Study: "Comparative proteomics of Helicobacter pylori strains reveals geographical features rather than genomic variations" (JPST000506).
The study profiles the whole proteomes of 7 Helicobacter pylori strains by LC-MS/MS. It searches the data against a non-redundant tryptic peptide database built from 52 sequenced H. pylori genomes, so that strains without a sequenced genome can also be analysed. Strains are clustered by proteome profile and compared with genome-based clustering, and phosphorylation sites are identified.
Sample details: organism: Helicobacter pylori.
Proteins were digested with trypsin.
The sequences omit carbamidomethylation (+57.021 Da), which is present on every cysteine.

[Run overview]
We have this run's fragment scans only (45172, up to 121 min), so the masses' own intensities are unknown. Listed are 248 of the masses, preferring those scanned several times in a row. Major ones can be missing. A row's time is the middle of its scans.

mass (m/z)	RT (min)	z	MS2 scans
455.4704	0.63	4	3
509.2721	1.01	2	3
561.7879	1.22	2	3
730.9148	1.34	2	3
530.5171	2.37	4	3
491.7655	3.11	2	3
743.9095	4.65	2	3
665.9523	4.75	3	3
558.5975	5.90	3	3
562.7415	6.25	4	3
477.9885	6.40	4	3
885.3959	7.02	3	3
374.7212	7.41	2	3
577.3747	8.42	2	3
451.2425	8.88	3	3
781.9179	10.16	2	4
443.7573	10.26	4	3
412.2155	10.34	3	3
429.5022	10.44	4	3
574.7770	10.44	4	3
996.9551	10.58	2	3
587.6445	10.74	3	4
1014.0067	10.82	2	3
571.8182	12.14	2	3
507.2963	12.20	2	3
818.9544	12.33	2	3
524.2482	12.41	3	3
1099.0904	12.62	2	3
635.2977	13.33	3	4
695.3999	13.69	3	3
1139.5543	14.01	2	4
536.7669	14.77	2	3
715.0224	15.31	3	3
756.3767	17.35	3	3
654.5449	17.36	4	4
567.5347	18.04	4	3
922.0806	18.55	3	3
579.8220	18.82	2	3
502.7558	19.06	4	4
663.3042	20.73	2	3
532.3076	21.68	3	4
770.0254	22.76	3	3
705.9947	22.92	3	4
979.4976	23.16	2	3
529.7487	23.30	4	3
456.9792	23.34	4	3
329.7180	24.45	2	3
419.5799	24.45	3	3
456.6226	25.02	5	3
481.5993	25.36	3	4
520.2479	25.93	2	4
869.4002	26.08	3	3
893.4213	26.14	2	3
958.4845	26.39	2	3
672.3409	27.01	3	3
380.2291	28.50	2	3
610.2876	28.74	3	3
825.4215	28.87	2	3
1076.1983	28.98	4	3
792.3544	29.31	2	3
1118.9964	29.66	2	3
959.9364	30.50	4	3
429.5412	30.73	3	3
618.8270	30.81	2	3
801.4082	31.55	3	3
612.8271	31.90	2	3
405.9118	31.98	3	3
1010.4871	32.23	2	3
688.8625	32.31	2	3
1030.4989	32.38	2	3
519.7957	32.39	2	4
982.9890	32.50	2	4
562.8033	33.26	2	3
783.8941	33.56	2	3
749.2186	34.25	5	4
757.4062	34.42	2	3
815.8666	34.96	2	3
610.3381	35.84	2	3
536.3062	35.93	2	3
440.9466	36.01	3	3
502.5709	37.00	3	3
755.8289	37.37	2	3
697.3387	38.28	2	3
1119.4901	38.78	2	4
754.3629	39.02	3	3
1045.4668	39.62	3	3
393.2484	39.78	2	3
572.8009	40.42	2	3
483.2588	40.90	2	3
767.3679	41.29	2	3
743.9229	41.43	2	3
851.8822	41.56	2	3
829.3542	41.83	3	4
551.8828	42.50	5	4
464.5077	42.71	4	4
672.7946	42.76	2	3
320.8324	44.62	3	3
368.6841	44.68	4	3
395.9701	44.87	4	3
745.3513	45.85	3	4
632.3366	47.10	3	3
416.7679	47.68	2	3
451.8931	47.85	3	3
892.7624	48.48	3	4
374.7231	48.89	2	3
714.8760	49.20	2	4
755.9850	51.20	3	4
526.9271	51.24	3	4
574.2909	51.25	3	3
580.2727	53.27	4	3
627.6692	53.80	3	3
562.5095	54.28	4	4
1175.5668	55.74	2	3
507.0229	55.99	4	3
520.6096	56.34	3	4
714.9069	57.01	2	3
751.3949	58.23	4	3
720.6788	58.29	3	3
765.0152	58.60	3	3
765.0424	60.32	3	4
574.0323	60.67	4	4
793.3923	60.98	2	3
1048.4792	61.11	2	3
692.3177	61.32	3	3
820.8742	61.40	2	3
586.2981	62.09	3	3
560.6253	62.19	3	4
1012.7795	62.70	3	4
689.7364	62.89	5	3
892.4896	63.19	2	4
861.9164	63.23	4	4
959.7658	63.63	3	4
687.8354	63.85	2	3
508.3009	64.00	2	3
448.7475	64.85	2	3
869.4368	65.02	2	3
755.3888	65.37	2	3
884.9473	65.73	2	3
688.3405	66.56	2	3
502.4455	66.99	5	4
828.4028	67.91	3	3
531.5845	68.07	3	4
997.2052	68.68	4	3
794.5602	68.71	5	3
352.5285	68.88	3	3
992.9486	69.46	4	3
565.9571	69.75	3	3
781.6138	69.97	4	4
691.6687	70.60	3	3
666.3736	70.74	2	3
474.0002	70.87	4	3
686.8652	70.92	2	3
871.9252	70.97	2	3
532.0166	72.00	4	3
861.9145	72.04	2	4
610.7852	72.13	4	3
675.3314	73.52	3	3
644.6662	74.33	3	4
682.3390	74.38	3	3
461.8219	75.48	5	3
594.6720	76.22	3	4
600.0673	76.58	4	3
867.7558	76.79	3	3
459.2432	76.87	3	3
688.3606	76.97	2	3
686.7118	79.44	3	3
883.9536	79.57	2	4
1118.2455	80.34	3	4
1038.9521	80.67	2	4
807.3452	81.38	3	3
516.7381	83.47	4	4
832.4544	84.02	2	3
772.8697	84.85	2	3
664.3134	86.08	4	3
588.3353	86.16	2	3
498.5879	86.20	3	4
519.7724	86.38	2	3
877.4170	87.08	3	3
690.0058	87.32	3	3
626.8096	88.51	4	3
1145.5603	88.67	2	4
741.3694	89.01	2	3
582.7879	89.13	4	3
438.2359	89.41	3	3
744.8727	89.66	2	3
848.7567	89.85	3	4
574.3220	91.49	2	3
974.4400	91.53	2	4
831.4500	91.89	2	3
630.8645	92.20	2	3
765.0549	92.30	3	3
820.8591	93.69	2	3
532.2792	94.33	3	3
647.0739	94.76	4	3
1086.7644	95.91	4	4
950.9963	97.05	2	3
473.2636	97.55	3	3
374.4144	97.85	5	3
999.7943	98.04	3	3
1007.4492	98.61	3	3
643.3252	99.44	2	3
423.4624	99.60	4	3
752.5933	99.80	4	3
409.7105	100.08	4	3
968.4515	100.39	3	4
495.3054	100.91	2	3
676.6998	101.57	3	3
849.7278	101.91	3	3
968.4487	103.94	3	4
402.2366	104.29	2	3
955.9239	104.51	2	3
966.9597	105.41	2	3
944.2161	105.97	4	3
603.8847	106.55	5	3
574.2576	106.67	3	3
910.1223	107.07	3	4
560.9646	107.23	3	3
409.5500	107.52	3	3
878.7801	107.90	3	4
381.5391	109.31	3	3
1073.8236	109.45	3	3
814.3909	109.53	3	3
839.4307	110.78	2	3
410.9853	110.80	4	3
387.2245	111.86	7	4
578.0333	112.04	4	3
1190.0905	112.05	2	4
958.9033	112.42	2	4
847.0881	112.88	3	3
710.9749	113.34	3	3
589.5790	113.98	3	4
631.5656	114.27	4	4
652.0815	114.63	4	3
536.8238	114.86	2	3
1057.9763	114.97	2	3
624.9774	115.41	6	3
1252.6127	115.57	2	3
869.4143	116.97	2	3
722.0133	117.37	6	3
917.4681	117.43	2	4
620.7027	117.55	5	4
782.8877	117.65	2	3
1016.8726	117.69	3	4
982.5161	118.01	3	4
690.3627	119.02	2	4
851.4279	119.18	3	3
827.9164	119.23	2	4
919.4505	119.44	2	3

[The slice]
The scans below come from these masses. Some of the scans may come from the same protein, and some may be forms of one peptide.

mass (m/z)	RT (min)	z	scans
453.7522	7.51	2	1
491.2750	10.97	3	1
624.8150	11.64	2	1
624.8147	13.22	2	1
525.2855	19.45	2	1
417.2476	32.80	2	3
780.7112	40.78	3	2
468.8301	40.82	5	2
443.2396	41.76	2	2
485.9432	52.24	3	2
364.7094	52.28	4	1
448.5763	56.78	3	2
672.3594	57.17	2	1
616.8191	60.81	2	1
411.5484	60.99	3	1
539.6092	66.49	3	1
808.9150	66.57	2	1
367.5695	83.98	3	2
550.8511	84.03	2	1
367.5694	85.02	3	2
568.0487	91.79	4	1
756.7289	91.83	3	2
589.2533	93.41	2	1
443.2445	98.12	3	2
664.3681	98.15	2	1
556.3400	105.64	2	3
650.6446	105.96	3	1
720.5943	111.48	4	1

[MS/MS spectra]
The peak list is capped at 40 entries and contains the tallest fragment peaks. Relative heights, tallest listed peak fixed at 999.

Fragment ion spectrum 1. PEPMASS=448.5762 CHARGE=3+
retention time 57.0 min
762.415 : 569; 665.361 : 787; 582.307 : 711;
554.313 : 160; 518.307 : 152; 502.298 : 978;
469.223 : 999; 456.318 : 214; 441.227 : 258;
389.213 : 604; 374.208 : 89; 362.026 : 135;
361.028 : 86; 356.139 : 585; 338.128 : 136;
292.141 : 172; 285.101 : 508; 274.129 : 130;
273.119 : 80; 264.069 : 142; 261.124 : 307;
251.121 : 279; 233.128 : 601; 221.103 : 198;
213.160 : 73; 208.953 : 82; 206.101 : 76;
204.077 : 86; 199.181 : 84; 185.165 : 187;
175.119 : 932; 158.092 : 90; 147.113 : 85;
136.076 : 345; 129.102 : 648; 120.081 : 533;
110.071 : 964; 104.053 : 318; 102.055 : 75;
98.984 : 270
Annotation:
y1 +R	175.119
y3 +VD	389.213
y4 +I	502.298
y5 +Y	665.361
y6 +P	762.415
b2 +HM[Oxidation]	285.101
b3 +A	356.139
b4 +L	469.223
b5 +I	582.307
y1-NH3	158.092
y2-NH3	273.119
b2-CH4SO	221.103
b3-CH4SO	292.141
b3-H2O	338.128
b5-CH4SO	518.307
a4	441.227
a5	554.313
internal-IV-CO	185.165
internal-IV	213.160
internal-PY-CO	233.128
internal-PY	261.124
internal-IPY	374.208
immonium M	104.053
immonium H	110.071
immonium Y	136.076
Shortlist: {"HM[Oxidation]ALIPYIVDR": "high, 99%"}

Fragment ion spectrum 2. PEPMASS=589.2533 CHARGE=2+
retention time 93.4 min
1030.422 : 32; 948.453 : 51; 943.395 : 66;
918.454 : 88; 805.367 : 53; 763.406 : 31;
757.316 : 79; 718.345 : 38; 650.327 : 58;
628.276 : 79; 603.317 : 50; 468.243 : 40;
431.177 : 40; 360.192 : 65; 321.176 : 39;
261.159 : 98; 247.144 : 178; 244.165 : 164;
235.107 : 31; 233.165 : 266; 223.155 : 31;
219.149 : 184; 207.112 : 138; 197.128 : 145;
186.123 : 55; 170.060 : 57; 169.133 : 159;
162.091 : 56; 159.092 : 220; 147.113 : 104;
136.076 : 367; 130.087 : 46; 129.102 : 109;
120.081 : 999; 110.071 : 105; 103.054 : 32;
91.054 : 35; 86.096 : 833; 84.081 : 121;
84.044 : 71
Annotation:
y1 +K	147.113
y3 +SS	321.176
y4 +F	468.243
y5 +C	628.276
y6 +E	757.316
y7 +W	943.395
y8 +S	1030.422
b2 +FS	235.107
y1-H2O	129.102
y1-NH3	130.087
a2	207.112
immonium E-H2O	84.044
immonium K-NH3	84.081
immonium F	120.081
immonium W	159.092
Shortlist: {"FSWECFSSK": "high, 99%"}

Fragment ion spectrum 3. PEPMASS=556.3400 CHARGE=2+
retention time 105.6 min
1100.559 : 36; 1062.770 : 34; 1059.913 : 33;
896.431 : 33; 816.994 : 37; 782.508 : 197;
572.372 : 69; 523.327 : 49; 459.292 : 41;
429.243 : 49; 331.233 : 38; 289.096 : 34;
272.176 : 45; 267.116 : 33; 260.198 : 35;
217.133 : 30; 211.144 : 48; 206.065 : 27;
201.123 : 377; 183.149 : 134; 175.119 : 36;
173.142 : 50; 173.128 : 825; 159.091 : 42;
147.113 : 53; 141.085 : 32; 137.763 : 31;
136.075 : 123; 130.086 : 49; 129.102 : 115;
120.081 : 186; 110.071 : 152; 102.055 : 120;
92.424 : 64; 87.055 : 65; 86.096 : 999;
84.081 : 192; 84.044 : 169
Annotation:
y1 +K	147.113
y2 +L	260.198
y3 +A	331.233
y4 +Q	459.292
y5 +I	572.372
y7 +PI	782.508
b2 +SL	201.123
y1-H2O	129.102
y1-NH3	130.086
a2	173.128
internal-PI-CO	183.149
internal-PI	211.144
internal-PIIQA	523.327
immonium E-H2O	84.044
immonium K-NH3	84.081
immonium L/I	86.096
immonium E	102.055
Shortlist: {"SLEPIIQALK": "high, 99%"}

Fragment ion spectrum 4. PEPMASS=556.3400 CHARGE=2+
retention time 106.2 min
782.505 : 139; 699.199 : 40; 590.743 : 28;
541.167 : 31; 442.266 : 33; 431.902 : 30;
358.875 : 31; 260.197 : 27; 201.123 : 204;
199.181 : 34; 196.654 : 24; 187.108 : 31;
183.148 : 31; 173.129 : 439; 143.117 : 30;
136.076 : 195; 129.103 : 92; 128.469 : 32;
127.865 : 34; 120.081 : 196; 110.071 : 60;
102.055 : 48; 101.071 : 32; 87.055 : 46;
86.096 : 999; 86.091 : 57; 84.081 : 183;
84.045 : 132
Same precursor as scan 3. The peaks in common include scan 3's b2, y2 and y7.
Annotation:
y2 +LK	260.197
y7	782.505
b2 +SL	201.123
y1-H2O	129.103
y4-NH3	442.266
a2	173.129
immonium E-H2O	84.045
immonium K-NH3	84.081
immonium L/I	86.096
immonium Q	101.071
immonium E	102.055
Shortlist: {"SLEPIIQALK": "fairly high, 90%"}

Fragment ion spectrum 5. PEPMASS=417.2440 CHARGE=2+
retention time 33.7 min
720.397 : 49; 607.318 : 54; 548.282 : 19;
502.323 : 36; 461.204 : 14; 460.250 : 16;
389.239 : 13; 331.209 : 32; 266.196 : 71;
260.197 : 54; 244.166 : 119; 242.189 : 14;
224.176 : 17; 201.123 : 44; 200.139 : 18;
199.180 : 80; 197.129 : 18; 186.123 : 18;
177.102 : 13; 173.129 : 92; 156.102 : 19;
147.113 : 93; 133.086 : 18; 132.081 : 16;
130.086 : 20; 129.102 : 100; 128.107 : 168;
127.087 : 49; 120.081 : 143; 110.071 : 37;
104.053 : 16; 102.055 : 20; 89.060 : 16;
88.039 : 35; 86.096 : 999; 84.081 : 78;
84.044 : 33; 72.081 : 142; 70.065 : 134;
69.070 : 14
Annotation:
y1 +K	147.113
y2 +I	260.197
y3 +E	389.239
y4 +L	502.323
y6 +SM	720.397
b2 +LS	201.123
y1-H2O	129.102
y1-NH3	130.086
y2-H2O	242.189
a2	173.129
internal-SMLE	461.204
immonium E-H2O	84.044
immonium K-NH3	84.081
immonium L/I	86.096
immonium E	102.055
immonium M	104.053
Shortlist: {"LSMLEIK": "fairly high, 95%"}

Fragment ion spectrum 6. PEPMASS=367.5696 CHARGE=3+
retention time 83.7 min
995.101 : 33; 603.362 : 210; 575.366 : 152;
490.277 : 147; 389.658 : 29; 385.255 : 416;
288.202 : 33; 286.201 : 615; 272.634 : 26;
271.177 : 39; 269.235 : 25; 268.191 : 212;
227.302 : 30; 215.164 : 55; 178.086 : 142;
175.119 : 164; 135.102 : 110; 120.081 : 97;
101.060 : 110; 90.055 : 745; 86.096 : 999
Annotation:
y1 +R	175.119
y2 +L	288.202
y3 +P	385.255
b4	490.277
b5 +L	603.362
y2-NH3	271.177
b2-NH3++	120.081
a5	575.366
immonium L/I	86.096
Shortlist: {"RVFSLLPLR": "high, 99%"}

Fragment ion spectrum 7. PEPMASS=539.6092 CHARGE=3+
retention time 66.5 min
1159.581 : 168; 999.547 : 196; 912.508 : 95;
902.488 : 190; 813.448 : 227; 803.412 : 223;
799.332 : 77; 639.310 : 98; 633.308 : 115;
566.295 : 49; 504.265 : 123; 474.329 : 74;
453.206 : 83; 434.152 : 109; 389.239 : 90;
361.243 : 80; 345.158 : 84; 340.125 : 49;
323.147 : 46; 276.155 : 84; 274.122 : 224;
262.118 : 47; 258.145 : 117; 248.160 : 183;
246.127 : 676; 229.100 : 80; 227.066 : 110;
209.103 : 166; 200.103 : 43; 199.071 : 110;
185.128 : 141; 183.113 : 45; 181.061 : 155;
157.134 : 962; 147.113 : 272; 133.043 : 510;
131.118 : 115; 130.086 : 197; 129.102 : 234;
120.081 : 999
Annotation:
y1 +K	147.113
y2 +T	248.160
y3 +I	361.243
y4 +L	474.329
y7 +SDH	813.448
y8 +V	912.508
y9 +S	999.547
y10 +C	1159.581
b2 +AL	185.128
b3 +C	345.158
y1-H2O	129.102
y1-NH3	130.086
a2	157.134
internal-SDH	340.125
internal-CLC	434.152
internal-SDHL	453.206
immonium C(cam)	133.043
Shortlist: {"ALCLCSVSDHLITK": "high, 99%"}
Another precursor seems to contribute: EDFNAHVGLEDLEK, 3+, precursor 539.26. Ions: y2 276.155, y3 389.239, y4 504.265, y5 633.308, y7 803.412, y8 902.488

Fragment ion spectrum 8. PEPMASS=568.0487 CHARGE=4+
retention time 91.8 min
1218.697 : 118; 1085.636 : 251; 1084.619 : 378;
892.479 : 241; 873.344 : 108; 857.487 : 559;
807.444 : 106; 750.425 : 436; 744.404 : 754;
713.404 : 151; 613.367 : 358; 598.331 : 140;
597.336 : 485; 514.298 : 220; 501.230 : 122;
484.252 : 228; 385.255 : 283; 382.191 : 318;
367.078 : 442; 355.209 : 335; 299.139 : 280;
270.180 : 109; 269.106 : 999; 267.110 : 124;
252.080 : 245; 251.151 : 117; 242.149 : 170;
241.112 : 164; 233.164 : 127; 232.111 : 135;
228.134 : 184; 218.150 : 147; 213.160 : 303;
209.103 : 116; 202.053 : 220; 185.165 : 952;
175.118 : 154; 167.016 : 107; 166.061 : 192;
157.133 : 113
Annotation:
y2 +AK	218.150
y3 +H	355.209
y4 +E	484.252
y5 +L	597.336
y6 +F	744.404
y7 +L	857.487
y9++ +GI	514.298
y10 +G	1084.619
b2 +VI	213.160
a2	185.165
internal-GGI	228.134
internal-NKEE	501.230
Shortlist: {"VINKEEPDCVGGILFLEHAK as its M+1 isotope": "fairly high, 90%"}

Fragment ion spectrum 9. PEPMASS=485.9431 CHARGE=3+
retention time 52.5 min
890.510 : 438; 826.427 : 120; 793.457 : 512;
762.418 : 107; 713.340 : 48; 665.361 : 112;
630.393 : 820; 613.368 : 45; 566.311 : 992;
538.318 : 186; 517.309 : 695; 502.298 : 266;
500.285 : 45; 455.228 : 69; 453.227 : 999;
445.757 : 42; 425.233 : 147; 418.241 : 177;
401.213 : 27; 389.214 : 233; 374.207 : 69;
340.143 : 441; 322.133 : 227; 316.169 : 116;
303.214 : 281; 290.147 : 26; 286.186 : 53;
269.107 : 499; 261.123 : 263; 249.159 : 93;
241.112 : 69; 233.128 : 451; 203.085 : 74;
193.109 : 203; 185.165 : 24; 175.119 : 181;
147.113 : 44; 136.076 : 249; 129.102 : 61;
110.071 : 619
Annotation:
y1 +K	147.113
y2 +R	303.214
y3 +D	418.241
y4 +V	517.309
y5 +I	630.393
y6 +Y	793.457
y7 +P	890.510
y7++	445.757
y8++ +I	502.298
b2 +HM	269.107
b3 +A	340.143
b4 +L	453.227
b5 +I	566.311
b7 +PY	826.427
y1-H2O	129.102
y2-NH3	286.186
y3-NH3	401.213
y4-NH3	500.285
y5-NH3	613.368
b3-H2O	322.133
a2	241.112
a4	425.233
a5	538.318
internal-MA	203.085
internal-PY-CO	233.128
internal-PY	261.123
internal-MAL	316.169
internal-IPY	374.207
immonium H	110.071
immonium Y	136.076
Shortlist: {"HMALIPYIVDRK": "high, 99%"}

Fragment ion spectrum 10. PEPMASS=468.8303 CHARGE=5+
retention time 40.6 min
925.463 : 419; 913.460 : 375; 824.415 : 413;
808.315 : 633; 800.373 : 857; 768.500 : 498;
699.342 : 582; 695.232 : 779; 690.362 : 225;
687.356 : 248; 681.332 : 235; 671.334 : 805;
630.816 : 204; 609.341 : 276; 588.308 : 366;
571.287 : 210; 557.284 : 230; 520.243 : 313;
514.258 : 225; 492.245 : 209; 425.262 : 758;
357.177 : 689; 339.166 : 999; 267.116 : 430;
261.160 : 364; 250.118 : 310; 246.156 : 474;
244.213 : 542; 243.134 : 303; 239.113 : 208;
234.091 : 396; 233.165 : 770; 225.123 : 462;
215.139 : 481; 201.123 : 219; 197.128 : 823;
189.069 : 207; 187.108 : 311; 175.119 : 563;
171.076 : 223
Annotation:
y1 +R	175.119
y3 +HI	425.262
y5 +FD	687.356
y6 +H	824.415
y7 +T	925.463
y10++ +PTH	630.816
y11++ +T	681.332
b2 +EI	243.134
b3 +N	357.177
b4 +Y	520.243
b2-H2O	225.123
b3-H2O	339.166
a2	215.139
a4	492.245
Shortlist: {"EINYLSVCTPTHTHFDHIR": "high, 99%"}

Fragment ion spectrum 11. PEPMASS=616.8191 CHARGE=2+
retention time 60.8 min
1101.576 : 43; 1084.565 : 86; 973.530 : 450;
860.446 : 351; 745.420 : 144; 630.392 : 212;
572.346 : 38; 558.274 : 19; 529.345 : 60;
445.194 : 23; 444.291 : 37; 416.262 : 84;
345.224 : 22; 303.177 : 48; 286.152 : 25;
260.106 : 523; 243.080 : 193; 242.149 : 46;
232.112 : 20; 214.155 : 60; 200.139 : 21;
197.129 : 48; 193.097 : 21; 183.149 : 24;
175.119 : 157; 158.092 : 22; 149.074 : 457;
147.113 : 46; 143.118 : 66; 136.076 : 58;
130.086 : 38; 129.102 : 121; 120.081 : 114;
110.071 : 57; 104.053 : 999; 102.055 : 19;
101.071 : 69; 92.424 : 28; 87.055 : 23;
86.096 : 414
Annotation:
y1 +R	175.119
y2 +Q	303.177
y3 +L	416.262
y4 +L	529.345
y5 +T	630.392
y6 +D	745.420
y7 +D	860.446
y8 +I	973.530
b2 +MQ	260.106
y1-NH3	158.092
y2-NH3	286.152
y9-NH3	1084.565
b2-NH3	243.080
a2	232.112
internal-QI-CO	214.155
internal-QI	242.149
internal-IDDT	445.194
immonium L/I	86.096
immonium Q	101.071
immonium M	104.053
Shortlist: {"MQIDDTLLQR": "high, 99%"}

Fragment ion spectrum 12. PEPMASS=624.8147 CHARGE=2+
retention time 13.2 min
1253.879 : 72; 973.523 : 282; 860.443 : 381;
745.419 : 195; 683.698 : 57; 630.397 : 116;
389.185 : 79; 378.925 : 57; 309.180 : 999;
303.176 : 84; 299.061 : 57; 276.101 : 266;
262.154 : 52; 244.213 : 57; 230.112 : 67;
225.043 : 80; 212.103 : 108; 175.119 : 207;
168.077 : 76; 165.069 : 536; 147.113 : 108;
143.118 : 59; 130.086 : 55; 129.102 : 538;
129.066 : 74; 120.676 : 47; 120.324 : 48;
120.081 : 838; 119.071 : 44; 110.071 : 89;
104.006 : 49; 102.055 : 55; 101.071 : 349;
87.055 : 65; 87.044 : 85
Relative to scan 11, the neutral mass is about 15.99 Da heavier. Recurring here: scan 11's y1, y2, y5, y6, y7 and y8. Shifted by that mass: that scan's b2 to 276.101.
Annotation:
y1 +R	175.119
y2 +Q	303.176
y5 +TLL	630.397
y6 +D	745.419
y7 +D	860.443
y8 +I	973.523
b2 +M[Oxidation]Q	276.101
b3 +I	389.185
b2-CH4SO	212.103
immonium Q	101.071
Shortlist: {"M[Oxidation]QIDDTLLQR": "high, 99%"}

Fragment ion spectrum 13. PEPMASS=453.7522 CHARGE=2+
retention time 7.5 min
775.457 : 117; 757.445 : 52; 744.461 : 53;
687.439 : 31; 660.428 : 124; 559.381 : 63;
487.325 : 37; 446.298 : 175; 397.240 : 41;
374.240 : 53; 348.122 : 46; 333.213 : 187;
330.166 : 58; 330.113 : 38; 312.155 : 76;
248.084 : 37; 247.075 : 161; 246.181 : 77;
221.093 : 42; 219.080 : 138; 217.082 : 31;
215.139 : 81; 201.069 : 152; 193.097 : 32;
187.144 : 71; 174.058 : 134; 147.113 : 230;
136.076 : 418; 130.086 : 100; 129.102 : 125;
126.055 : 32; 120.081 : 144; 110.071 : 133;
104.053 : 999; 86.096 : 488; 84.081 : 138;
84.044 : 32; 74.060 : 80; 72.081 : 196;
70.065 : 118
Annotation:
y1 +K	147.113
y2 +V	246.181
y3 +S	333.213
y4 +L	446.298
y5 +I	559.381
y6 +T	660.428
y7 +D	775.457
b2 +MD	247.075
b3 +T	348.122
y1-H2O	129.102
y1-NH3	130.086
y4-NH3++	215.139
y7-H2O	757.445
b3-H2O	330.113
a2	219.080
internal-DT	217.082
internal-DTI-H2O	312.155
internal-DTI	330.166
immonium V	72.081
immonium T	74.060
immonium K-NH3	84.081
immonium L/I	86.096
immonium M	104.053
Shortlist: {"MDTILSVK": "high, 99%"}

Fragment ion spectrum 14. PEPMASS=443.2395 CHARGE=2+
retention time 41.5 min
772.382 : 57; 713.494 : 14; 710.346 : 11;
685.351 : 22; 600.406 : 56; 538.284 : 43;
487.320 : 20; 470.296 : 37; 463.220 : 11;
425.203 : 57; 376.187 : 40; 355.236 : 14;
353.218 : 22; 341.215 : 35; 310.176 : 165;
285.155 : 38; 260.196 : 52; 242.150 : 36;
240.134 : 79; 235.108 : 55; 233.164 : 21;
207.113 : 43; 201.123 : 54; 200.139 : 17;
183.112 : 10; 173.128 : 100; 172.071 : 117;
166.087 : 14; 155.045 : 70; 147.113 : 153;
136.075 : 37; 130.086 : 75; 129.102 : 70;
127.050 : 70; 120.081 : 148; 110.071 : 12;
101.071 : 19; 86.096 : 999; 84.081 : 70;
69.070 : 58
Annotation:
y1 +K	147.113
y2 +Y	310.176
y3 +D	425.203
y4 +I	538.284
y5 +F	685.351
y6 +S	772.382
b2 +IS	201.123
y1-H2O	129.102
y1-NH3	130.086
b2-H2O	183.112
a2	173.128
internal-SF-CO	207.113
internal-SF	235.108
internal-FID	376.187
internal-SFID	463.220
immonium K-NH3	84.081
immonium L/I	86.096
immonium F	120.081
immonium Y	136.075
Shortlist: {"ISFIDYK": "fairly high, 90%", "ISFLDYK": "very low, 10%"}
Another precursor seems to contribute: GNLLQVIK, 2+, precursor 442.78. Ions: b2 172.071, y2 260.196, b3 285.155, y4 487.320, y5 600.406, y6 713.494

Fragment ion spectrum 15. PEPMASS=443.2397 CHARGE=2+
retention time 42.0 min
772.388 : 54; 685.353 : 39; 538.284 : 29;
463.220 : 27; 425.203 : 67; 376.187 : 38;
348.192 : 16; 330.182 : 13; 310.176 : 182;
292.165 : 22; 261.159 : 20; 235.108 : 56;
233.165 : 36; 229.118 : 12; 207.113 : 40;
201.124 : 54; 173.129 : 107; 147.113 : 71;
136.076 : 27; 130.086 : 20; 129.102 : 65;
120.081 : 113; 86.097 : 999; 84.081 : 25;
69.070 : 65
Same precursor as scan 14. The peaks in common include scan 14's b2, y1, y2, y3, y4, y5 and y6.
Annotation:
y1 +K	147.113
y2 +Y	310.176
y3 +D	425.203
y4 +I	538.284
y5 +F	685.353
y6 +S	772.388
b2 +IS	201.124
b3 +F	348.192
y1-H2O	129.102
y1-NH3	130.086
y2-H2O	292.165
b3-H2O	330.182
a2	173.129
internal-SF-CO	207.113
internal-ID	229.118
internal-FI-CO	233.165
internal-SF	235.108
internal-FI	261.159
internal-FID	376.187
internal-SFID	463.220
immonium K-NH3	84.081
immonium L/I	86.097
immonium F	120.081
immonium Y	136.076
Shortlist: {"ISFIDYK": "fairly high, 90%", "ISFLDYK": "very low, 10%"}

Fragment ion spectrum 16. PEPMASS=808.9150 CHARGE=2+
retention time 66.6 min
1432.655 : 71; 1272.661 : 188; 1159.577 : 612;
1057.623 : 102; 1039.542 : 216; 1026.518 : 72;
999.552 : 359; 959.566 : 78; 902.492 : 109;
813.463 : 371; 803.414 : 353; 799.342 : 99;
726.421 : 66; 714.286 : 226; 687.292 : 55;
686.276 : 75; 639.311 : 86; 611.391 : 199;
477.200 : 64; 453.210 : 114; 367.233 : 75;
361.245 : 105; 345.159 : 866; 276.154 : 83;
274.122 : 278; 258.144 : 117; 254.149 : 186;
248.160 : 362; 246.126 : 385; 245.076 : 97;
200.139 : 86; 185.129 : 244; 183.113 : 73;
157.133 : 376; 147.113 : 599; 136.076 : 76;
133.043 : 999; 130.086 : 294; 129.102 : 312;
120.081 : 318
The same neutral mass as scan 7, in a different charge state and at about the same time. Shared peaks include that scan's b2, b3, y1, y2, y3, y9 and y10.
Annotation:
y1 +K	147.113
y2 +T	248.160
y3 +I	361.245
y5 +HL	611.391
y6 +D	726.421
y9 +SVS	999.552
y10 +C	1159.577
y11 +L	1272.661
b2 +AL	185.129
b3 +C	345.159
y1-H2O	129.102
y1-NH3	130.086
b6-H2O	687.292
a2	157.133
internal-LC-CO	246.126
internal-LC	274.122
internal-SDHL	453.210
immonium C(cam)	133.043
Shortlist: {"ALCLCSVSDHLITK": "fairly high, 90%"}

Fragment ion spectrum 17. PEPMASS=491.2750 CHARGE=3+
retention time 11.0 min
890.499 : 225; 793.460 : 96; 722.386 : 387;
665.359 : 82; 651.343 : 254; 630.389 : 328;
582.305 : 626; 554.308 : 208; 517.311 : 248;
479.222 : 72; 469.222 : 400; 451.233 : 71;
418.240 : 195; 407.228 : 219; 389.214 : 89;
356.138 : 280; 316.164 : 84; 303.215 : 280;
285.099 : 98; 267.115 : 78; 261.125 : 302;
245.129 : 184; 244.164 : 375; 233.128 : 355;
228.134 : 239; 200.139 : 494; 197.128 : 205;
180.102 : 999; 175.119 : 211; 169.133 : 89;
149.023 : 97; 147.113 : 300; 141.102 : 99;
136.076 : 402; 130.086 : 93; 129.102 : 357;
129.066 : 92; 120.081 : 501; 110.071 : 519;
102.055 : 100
Relative to scan 9, this peptide measures about 16.00 Da heavier. Recurring here: that scan's y1, y2, y3, y4, y5, y6 and y7. Shifted by that mass: scan 9's b2 to 285.099, b3 to 356.138, b4 to 469.222, b5 to 582.305.
Annotation:
y1 +K	147.113
y2 +R	303.215
y3 +D	418.240
y4 +V	517.311
y5 +I	630.389
y6 +Y	793.460
y7 +P	890.499
b2 +HM[Oxidation]	285.099
b3 +A	356.138
b4 +L	469.222
b5 +I	582.305
y1-H2O	129.102
y1-NH3	130.086
a5	554.308
immonium H	110.071
immonium Y	136.076
Shortlist: {"HM[Oxidation]ALIPYIVDRK": "high, 99%"}

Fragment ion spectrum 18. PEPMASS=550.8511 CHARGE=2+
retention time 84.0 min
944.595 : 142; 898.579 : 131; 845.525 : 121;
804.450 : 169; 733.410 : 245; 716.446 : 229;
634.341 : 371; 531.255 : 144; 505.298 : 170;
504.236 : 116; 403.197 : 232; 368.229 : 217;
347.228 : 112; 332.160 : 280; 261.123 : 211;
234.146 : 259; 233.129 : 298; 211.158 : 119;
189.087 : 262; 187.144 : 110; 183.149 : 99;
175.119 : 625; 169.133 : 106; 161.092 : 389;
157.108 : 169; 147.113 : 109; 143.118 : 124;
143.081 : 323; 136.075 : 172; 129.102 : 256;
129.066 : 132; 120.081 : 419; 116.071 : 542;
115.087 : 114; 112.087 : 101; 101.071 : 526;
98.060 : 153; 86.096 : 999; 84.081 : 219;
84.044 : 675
Annotation:
y1 +R	175.119
y7	845.525
y8 +V	944.595
b6	716.446
y1-H2O	157.108
y3-NH3	368.229
immonium L/I	86.096
immonium R-NH3	112.087
immonium F	120.081
Shortlist: {"RVFSLLPLR": "high, 99%"}
Another precursor seems to contribute: STPYAAQQAVESALSK, 3+, precursor 550.95. Ions: y1 147.113, b2 189.087, y2 234.146, y3 347.228, y5 505.298, y6 634.341, y7 733.410, y8 804.450

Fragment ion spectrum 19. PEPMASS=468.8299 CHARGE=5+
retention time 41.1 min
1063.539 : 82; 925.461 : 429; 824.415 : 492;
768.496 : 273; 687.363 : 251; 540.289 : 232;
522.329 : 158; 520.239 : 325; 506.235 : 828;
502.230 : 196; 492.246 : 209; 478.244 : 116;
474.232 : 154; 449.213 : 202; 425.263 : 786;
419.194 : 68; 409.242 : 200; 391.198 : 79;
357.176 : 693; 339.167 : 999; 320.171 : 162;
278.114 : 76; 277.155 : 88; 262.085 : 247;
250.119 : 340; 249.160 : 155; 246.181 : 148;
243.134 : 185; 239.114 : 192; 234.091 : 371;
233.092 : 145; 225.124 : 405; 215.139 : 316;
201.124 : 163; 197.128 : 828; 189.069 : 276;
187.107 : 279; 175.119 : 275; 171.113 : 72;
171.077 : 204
Same precursor as scan 10. The peaks in common include that scan's b2, b3, b4, y1, y3, y5, y6 and y7.
Annotation:
y1 +R	175.119
y3 +HI	425.263
y4 +D	540.289
y5 +F	687.363
y6 +H	824.415
y7 +T	925.461
b2 +EI	243.134
b3 +N	357.176
b4 +Y	520.239
b2-H2O	225.124
b3-H2O	339.167
b4-H2O	502.230
a2	215.139
a4	492.246
internal-SV	187.107
internal-LS	201.124
internal-CT-CO	234.091
internal-TH	239.114
internal-YL-CO	249.160
internal-NY-CO	250.119
internal-CT	262.085
internal-YL	277.155
internal-NY	278.114
internal-INY	391.198
Shortlist: {"EINYLSVCTPTHTHFDHIR": "high, 99%"}
Another precursor seems to contribute: RYEGINSHNLYLYVK, 4+, precursor 468.00. Ions: y2 246.181, b2 320.171, y3 409.242, b3 449.213, b4 506.235, y4 522.329

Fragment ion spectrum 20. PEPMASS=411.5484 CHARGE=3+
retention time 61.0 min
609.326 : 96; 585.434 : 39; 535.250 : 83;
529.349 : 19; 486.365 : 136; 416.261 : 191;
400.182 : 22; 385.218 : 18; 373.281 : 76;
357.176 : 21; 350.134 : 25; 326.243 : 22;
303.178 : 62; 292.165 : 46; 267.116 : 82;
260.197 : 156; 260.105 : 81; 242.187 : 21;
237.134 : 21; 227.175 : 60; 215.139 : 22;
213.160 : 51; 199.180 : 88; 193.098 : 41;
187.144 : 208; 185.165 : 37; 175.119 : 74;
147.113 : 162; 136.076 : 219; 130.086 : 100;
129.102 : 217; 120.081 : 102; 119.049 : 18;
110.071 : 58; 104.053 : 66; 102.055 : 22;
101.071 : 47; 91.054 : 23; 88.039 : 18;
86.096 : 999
Same neutral mass as scan 11, at another charge and at about the same time. Shared peaks include scan 11's b2, y1, y2, y3 and y4.
Annotation:
y1 +R	175.119
y2 +Q	303.178
y3 +L	416.261
y4 +L	529.349
b2 +MQ	260.105
internal-QID	357.176
immonium L/I	86.096
immonium D	88.039
immonium Q	101.071
immonium M	104.053
Shortlist: {"MQIDDTLLQR": "high, 98%"}
Another precursor seems to contribute: YKQDIVLLLK, 3+, precursor 411.59. Ions: y1 147.113, y2 260.197, b2 292.165, y3 373.281, y4 486.365, b4 535.250, y5 585.434

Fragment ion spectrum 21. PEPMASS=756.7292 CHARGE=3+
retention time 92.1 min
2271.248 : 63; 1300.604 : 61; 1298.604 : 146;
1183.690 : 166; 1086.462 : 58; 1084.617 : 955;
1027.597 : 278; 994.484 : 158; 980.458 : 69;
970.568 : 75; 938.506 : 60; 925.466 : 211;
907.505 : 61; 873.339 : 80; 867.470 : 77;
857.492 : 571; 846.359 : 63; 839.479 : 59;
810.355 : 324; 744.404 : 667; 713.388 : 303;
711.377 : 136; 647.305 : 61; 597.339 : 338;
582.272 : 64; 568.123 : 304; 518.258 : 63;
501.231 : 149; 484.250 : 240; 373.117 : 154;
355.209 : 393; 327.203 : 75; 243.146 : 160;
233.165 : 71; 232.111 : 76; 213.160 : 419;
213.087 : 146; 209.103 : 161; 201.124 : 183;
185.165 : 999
Annotation:
y3 +HAK	355.209
y4 +E	484.250
y5 +L	597.339
y6 +F	744.404
y7 +L	857.492
y8 +I	970.568
y9 +G	1027.597
y10 +G	1084.617
y11 +V	1183.690
b2 +VI	213.160
b3 +N	327.203
b6 +KEE	713.388
b8 +PD	925.466
b12	1298.604
y2-NH3	201.124
y7-H2O	839.479
a2	185.165
internal-HA	209.103
internal-PD	213.087
internal-NK	243.146
internal-PDC	373.117
internal-NKEE	501.231
Shortlist: {"VINKEEPDCVGGILFLEHAK": "high, 99%"}

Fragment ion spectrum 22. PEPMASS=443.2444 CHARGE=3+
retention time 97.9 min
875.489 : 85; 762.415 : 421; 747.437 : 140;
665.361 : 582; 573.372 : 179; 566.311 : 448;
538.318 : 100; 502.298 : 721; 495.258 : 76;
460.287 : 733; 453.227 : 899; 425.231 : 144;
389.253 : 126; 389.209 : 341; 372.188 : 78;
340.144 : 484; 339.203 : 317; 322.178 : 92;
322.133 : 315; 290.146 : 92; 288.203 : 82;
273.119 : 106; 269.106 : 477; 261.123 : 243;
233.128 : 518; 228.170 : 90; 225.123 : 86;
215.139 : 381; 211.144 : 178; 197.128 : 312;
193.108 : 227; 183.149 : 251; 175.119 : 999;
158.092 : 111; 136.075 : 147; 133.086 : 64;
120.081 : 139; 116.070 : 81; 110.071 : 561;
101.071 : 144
Relative to scan 1, the neutral mass is about 16.00 Da lighter. The peaks in common include that scan's y1, y4, y5 and y6. Shifted by that mass: that scan's b2 to 269.106, b3 to 340.144, b4 to 453.227, b5 to 566.311.
Annotation:
y1 +R	175.119
y2 +D	290.146
y4 +IV	502.298
y5 +Y	665.361
y6 +P	762.415
y7 +I	875.489
b2 +HM	269.106
b3 +A	340.144
b4 +L	453.227
b5 +I	566.311
y1-NH3	158.092
y2-NH3	273.119
y3-NH3	372.188
b3-H2O	322.133
a4	425.231
a5	538.318
internal-IP-CO	183.149
internal-IP	211.144
internal-PY-CO	233.128
internal-PY	261.123
immonium H	110.071
immonium Y	136.075
Shortlist: {"HMALIPYIVDR": "high, 99%"}

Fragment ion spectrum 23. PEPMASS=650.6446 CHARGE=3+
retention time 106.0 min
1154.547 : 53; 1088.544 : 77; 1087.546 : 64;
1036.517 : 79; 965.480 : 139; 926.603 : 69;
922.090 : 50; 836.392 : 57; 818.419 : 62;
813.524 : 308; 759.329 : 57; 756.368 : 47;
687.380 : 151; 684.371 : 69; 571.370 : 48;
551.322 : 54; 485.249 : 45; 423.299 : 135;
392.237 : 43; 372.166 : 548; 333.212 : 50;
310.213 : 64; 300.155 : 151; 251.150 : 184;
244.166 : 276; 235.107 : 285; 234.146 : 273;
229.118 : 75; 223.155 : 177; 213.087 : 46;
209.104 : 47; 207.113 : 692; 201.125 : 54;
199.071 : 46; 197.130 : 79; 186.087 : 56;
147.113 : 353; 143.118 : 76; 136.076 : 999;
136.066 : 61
Annotation:
y1 +K	147.113
y7	687.380
y8 +M	818.419
y9 +F	965.480
y10 +A	1036.517
y14-H2O++	756.368
b6-H2O	759.329
immonium Y	136.076
Shortlist: {"QEYNELHAFMANAANVK": "fairly high, 90%"}
Another precursor seems to contribute: YAHIPVILFPK, 2+, precursor 649.39. Ions: b2 235.107, y2 244.166, b3 372.166, b4 485.249, y7 813.524, y8 926.603

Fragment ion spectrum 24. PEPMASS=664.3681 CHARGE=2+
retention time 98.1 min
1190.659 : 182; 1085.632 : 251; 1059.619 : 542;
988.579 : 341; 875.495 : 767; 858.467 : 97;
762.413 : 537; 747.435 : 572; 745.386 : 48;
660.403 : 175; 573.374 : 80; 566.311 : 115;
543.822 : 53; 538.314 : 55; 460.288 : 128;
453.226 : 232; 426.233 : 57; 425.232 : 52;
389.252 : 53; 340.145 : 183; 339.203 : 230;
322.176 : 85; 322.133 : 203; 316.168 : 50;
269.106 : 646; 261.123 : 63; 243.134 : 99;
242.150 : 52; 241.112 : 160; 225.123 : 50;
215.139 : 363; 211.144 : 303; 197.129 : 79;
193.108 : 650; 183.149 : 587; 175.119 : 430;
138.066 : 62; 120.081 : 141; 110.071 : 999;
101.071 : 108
The same neutral mass as scan 22, at another charge and at about the same time. Recurring here: that scan's b2, b3, b4, b5, y1, y6 and y7.
Annotation:
y1 +R	175.119
y6	762.413
y7 +I	875.495
y8 +L	988.579
y9 +A	1059.619
y10 +M	1190.659
b2 +HM	269.106
b3 +A	340.145
b4 +L	453.226
b5 +I	566.311
y6-NH3	745.386
y7-NH3	858.467
b3-H2O	322.133
a2	241.112
a4	425.232
a5	538.314
internal-IP-CO	183.149
internal-IP	211.144
internal-PY	261.123
internal-MAL	316.168
immonium H	110.071
Shortlist: {"HMALIPYIVDR": "fairly high, 90%"}

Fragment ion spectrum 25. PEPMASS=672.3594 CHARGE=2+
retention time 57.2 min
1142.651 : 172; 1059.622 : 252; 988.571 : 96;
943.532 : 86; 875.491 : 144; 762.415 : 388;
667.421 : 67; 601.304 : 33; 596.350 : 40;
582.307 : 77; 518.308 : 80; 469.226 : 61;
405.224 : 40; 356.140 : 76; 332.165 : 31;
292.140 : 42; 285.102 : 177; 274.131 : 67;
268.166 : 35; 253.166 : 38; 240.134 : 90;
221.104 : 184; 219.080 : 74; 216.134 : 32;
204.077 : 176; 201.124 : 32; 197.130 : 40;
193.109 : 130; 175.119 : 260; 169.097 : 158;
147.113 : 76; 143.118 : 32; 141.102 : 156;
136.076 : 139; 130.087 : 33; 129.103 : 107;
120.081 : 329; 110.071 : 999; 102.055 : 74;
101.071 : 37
Same neutral mass as scan 1, at another charge and at about the same time. Shared peaks include that scan's b2, b3, b4, b5, y1 and y6.
Annotation:
y1 +R	175.119
y6	762.415
y7 +I	875.491
y9 +AL	1059.622
b2 +HM[Oxidation]	285.102
b3 +A	356.140
b4 +L	469.226
b5 +I	582.307
b2-CH4SO	221.104
b3-CH4SO	292.140
b4-CH4SO	405.224
b5-CH4SO	518.308
internal-M[Oxidation]A	219.080
internal-M[Oxidation]AL	332.165
immonium H	110.071
immonium Y	136.076
Shortlist: {"HM[Oxidation]ALIPYIVDR": "high, 99%"}

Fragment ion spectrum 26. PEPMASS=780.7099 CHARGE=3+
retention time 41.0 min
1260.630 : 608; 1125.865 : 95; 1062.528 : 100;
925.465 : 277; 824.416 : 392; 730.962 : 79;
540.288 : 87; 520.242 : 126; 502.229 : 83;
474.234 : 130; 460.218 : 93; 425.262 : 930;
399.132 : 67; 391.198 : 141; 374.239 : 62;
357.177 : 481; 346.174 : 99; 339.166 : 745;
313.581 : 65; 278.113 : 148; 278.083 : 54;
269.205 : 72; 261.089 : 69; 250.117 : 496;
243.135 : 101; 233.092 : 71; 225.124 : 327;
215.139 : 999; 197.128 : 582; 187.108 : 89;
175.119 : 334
The same neutral mass as scan 19, at another charge and at about the same time. The peaks in common include scan 19's b2, b3, b4, y1, y3, y4, y6 and y7.
Annotation:
y1 +R	175.119
y3 +HI	425.262
y4 +D	540.288
y6 +HF	824.416
y7 +T	925.465
y8 +H	1062.528
y10 +PT	1260.630
b2 +EI	243.135
b3 +N	357.177
b4 +Y	520.242
b2-H2O	225.124
b3-H2O	339.166
b4-H2O	502.229
a2	215.139
internal-SV	187.108
internal-NY-CO	250.117
internal-NY	278.113
internal-INY	391.198
Shortlist: {"EINYLSVCTPTHTHFDHIR": "high, 99%"}

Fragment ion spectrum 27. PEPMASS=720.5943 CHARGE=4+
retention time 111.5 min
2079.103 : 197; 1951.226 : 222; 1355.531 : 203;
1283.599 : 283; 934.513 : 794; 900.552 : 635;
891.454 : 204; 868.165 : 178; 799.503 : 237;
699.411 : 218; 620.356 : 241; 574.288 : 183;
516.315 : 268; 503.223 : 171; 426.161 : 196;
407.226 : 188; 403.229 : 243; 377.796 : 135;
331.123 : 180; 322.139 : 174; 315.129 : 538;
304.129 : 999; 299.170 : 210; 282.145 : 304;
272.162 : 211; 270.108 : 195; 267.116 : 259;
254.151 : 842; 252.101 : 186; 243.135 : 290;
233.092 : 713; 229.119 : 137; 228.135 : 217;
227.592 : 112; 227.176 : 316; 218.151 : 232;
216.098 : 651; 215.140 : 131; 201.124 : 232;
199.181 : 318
Annotation: -
Shortlist: no peptide assigned

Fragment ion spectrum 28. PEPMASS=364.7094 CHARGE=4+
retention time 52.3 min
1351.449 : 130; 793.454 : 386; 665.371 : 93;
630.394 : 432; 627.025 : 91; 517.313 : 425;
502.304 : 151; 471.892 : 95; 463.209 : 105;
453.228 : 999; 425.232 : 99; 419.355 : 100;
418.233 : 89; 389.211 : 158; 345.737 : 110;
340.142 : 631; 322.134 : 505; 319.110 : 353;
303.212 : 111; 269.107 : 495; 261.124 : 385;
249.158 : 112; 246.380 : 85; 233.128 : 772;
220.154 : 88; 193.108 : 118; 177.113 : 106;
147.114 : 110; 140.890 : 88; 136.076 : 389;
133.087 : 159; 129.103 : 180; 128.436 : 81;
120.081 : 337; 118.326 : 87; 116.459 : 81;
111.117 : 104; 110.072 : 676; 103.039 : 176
The same neutral mass as scan 9, in a different charge state and at about the same time. Shared peaks include that scan's b4, y1, y2, y3, y4, y5, y6 and y8++.
Annotation:
y1 +K	147.114
y2 +R	303.212
y3 +D	418.233
y4 +V	517.313
y5 +I	630.394
y6 +Y	793.454
y8++ +IP	502.304
b2 +HM	269.107
b3 +A	340.142
b4 +L	453.228
y1-H2O	129.103
b3-H2O	322.134
a4	425.232
internal-PY-CO	233.128
internal-PY	261.124
immonium H	110.072
immonium Y	136.076
Shortlist: {"HMALIPYIVDRK": "high, 99%"}

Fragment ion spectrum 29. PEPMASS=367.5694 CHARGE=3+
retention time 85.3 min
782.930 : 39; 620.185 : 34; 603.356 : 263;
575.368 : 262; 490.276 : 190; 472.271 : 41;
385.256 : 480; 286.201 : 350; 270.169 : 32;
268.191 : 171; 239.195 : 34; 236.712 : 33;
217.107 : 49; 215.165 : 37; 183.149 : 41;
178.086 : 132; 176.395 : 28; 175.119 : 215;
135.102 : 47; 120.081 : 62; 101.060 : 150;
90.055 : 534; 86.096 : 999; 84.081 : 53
The same precursor as scan 6, but 2 min later. The peaks in common include scan 6's b4, b5, y1 and y3.
Annotation:
y1 +R	175.119
y3 +PL	385.256
b4	490.276
b5 +L	603.356
b2-NH3++	120.081
b4-H2O	472.271
a5	575.368
immonium L/I	86.096
Shortlist: {"RVFSLLPLR": "high, 98%"}

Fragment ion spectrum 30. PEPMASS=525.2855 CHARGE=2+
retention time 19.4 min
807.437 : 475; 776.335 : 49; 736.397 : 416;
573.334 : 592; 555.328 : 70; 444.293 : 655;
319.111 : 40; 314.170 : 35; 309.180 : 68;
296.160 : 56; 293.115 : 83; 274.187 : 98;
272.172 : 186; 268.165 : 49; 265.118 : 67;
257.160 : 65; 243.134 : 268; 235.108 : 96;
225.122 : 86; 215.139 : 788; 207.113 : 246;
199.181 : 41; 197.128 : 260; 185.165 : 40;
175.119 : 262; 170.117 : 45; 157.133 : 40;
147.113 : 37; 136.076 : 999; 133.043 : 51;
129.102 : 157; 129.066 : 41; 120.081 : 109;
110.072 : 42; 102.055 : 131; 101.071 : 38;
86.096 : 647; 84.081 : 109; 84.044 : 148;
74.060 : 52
Annotation:
y1 +R	175.119
y2 +V	274.187
y4 +GI	444.293
y5 +E	573.334
y6 +Y	736.397
y7 +A	807.437
b2 +EL	243.134
b3 +A	314.170
y2-NH3	257.160
y5-H2O	555.328
b2-H2O	225.122
b3-H2O	296.160
a1	102.055
a2	215.139
internal-AY-CO	207.113
internal-AY	235.108
internal-YE-CO	265.118
internal-YE	293.115
immonium E-H2O	84.044
immonium L/I	86.096
immonium Y	136.076
Shortlist: {"ELAYEGIVR": "high, 99%"}

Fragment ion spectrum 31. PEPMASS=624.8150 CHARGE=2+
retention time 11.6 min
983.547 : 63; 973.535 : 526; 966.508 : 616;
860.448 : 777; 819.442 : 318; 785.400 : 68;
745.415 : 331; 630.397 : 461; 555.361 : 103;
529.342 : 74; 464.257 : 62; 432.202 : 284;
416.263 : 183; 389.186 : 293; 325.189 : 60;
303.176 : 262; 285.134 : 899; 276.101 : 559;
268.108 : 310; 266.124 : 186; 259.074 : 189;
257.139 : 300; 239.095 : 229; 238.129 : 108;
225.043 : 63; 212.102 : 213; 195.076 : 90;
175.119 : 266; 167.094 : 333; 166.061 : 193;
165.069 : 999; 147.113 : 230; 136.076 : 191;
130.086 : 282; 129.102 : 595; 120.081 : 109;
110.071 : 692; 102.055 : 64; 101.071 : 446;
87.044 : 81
Same precursor as scan 12, but 2 min earlier. Recurring here: that scan's b2, b3, y1, y2, y5, y6, y7 and y8.
Annotation:
y1 +R	175.119
y2 +Q	303.176
y3 +L	416.263
y4 +L	529.342
y5 +T	630.397
y6 +D	745.415
y7 +D	860.448
y8 +I	973.535
b2 +M[Oxidation]Q	276.101
b3 +I	389.186
b2-CH4SO	212.102
b2-NH3	259.074
b3-CH4SO	325.189
immonium Q	101.071
Shortlist: {"M[Oxidation]QIDDTLLQR": "high, 99%"}

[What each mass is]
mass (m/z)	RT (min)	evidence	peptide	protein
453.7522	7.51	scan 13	MDTILSVK	23S rRNA (Guanosine-2'-O-)-methyltransferase rlmB (A0A2Z2P2Q8)
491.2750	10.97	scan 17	HM[Oxidation]ALIPYIVDRK	rpsR
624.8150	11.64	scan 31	M[Oxidation]QIDDTLLQR	gatC
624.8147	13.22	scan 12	M[Oxidation]QIDDTLLQR	gatC
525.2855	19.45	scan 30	ELAYEGIVR	23S rRNA (Guanosine-2'-O-)-methyltransferase rlmB (A0A2Z2P2Q8)
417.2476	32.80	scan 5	LSMLEIK	gatC
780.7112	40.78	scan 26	EINYLSVCTPTHTHFDHIR	Oxidoreductase (A0AAC8N225)
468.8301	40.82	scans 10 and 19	EINYLSVCTPTHTHFDHIR	Oxidoreductase (A0AAC8N225)
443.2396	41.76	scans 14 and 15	ISFIDYK	rpsR
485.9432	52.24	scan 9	HMALIPYIVDRK	rpsR
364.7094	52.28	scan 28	HMALIPYIVDRK	rpsR
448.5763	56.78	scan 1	HM[Oxidation]ALIPYIVDR	rpsR
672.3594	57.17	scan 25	HM[Oxidation]ALIPYIVDR	rpsR
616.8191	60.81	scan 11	MQIDDTLLQR	gatC
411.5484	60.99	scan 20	MQIDDTLLQR	gatC
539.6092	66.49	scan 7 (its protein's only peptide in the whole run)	ALCLCSVSDHLITK	deoB (rests on one peptide)
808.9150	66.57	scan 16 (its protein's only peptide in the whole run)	ALCLCSVSDHLITK	deoB (rests on one peptide)
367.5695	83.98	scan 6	RVFSLLPLR	Oxidoreductase (A0AAC8N225)
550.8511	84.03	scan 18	RVFSLLPLR	Oxidoreductase (A0AAC8N225)
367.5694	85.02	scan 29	RVFSLLPLR	Oxidoreductase (A0AAC8N225)
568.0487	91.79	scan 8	VINKEEPDCVGGILFLEHAK as its M+1 isotope	Oxidoreductase (A0AAC8N225)
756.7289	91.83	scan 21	VINKEEPDCVGGILFLEHAK	Oxidoreductase (A0AAC8N225)
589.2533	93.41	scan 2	FSWECFSSK	waaA
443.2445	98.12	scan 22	HMALIPYIVDR	rpsR
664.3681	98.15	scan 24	HMALIPYIVDR	rpsR
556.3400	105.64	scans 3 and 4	SLEPIIQALK	waaA
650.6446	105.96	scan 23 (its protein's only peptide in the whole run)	QEYNELHAFMANAANVK	HP_1459 (rests on one peptide)
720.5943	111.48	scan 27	not assigned	-

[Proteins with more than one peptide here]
- Scans 1, 9, 14, 15, 17, 22, 24, 25 and 28: 3 peptides of Small ribosomal subunit protein bS18 (rpsR, P66459). These scans cover residues 18-24 and 64-75 of its 85 residues.
- Scans 2, 3 and 4: 2 peptides of 3-deoxy-D-manno-octulosonic acid transferase (waaA, A0AAE7PIJ9). These scans cover residues 63-72 and 277-285 of its 393 residues.
- Scans 5, 11, 12, 20 and 31: 2 peptides of Aspartyl/glutamyl-tRNA(Asn/Gln) amidotransferase subunit C (gatC, A0A1A9HAU0). These scans cover residues 1-10 and 14-20 of its 93 residues.
- Scans 6, 8, 10, 18, 19, 21, 26 and 29: 3 peptides of Oxidoreductase (C2842_03495, A0AAC8N225). These scans cover residues 69-87, 122-130 and 205-224 of its 315 residues.
- Scans 13 and 30: 2 peptides of 23S rRNA (Guanosine-2'-O-)-methyltransferase rlmB (A0A2Z2P2Q8). These scans cover residues 121-129 and 198-205 of its 227 residues.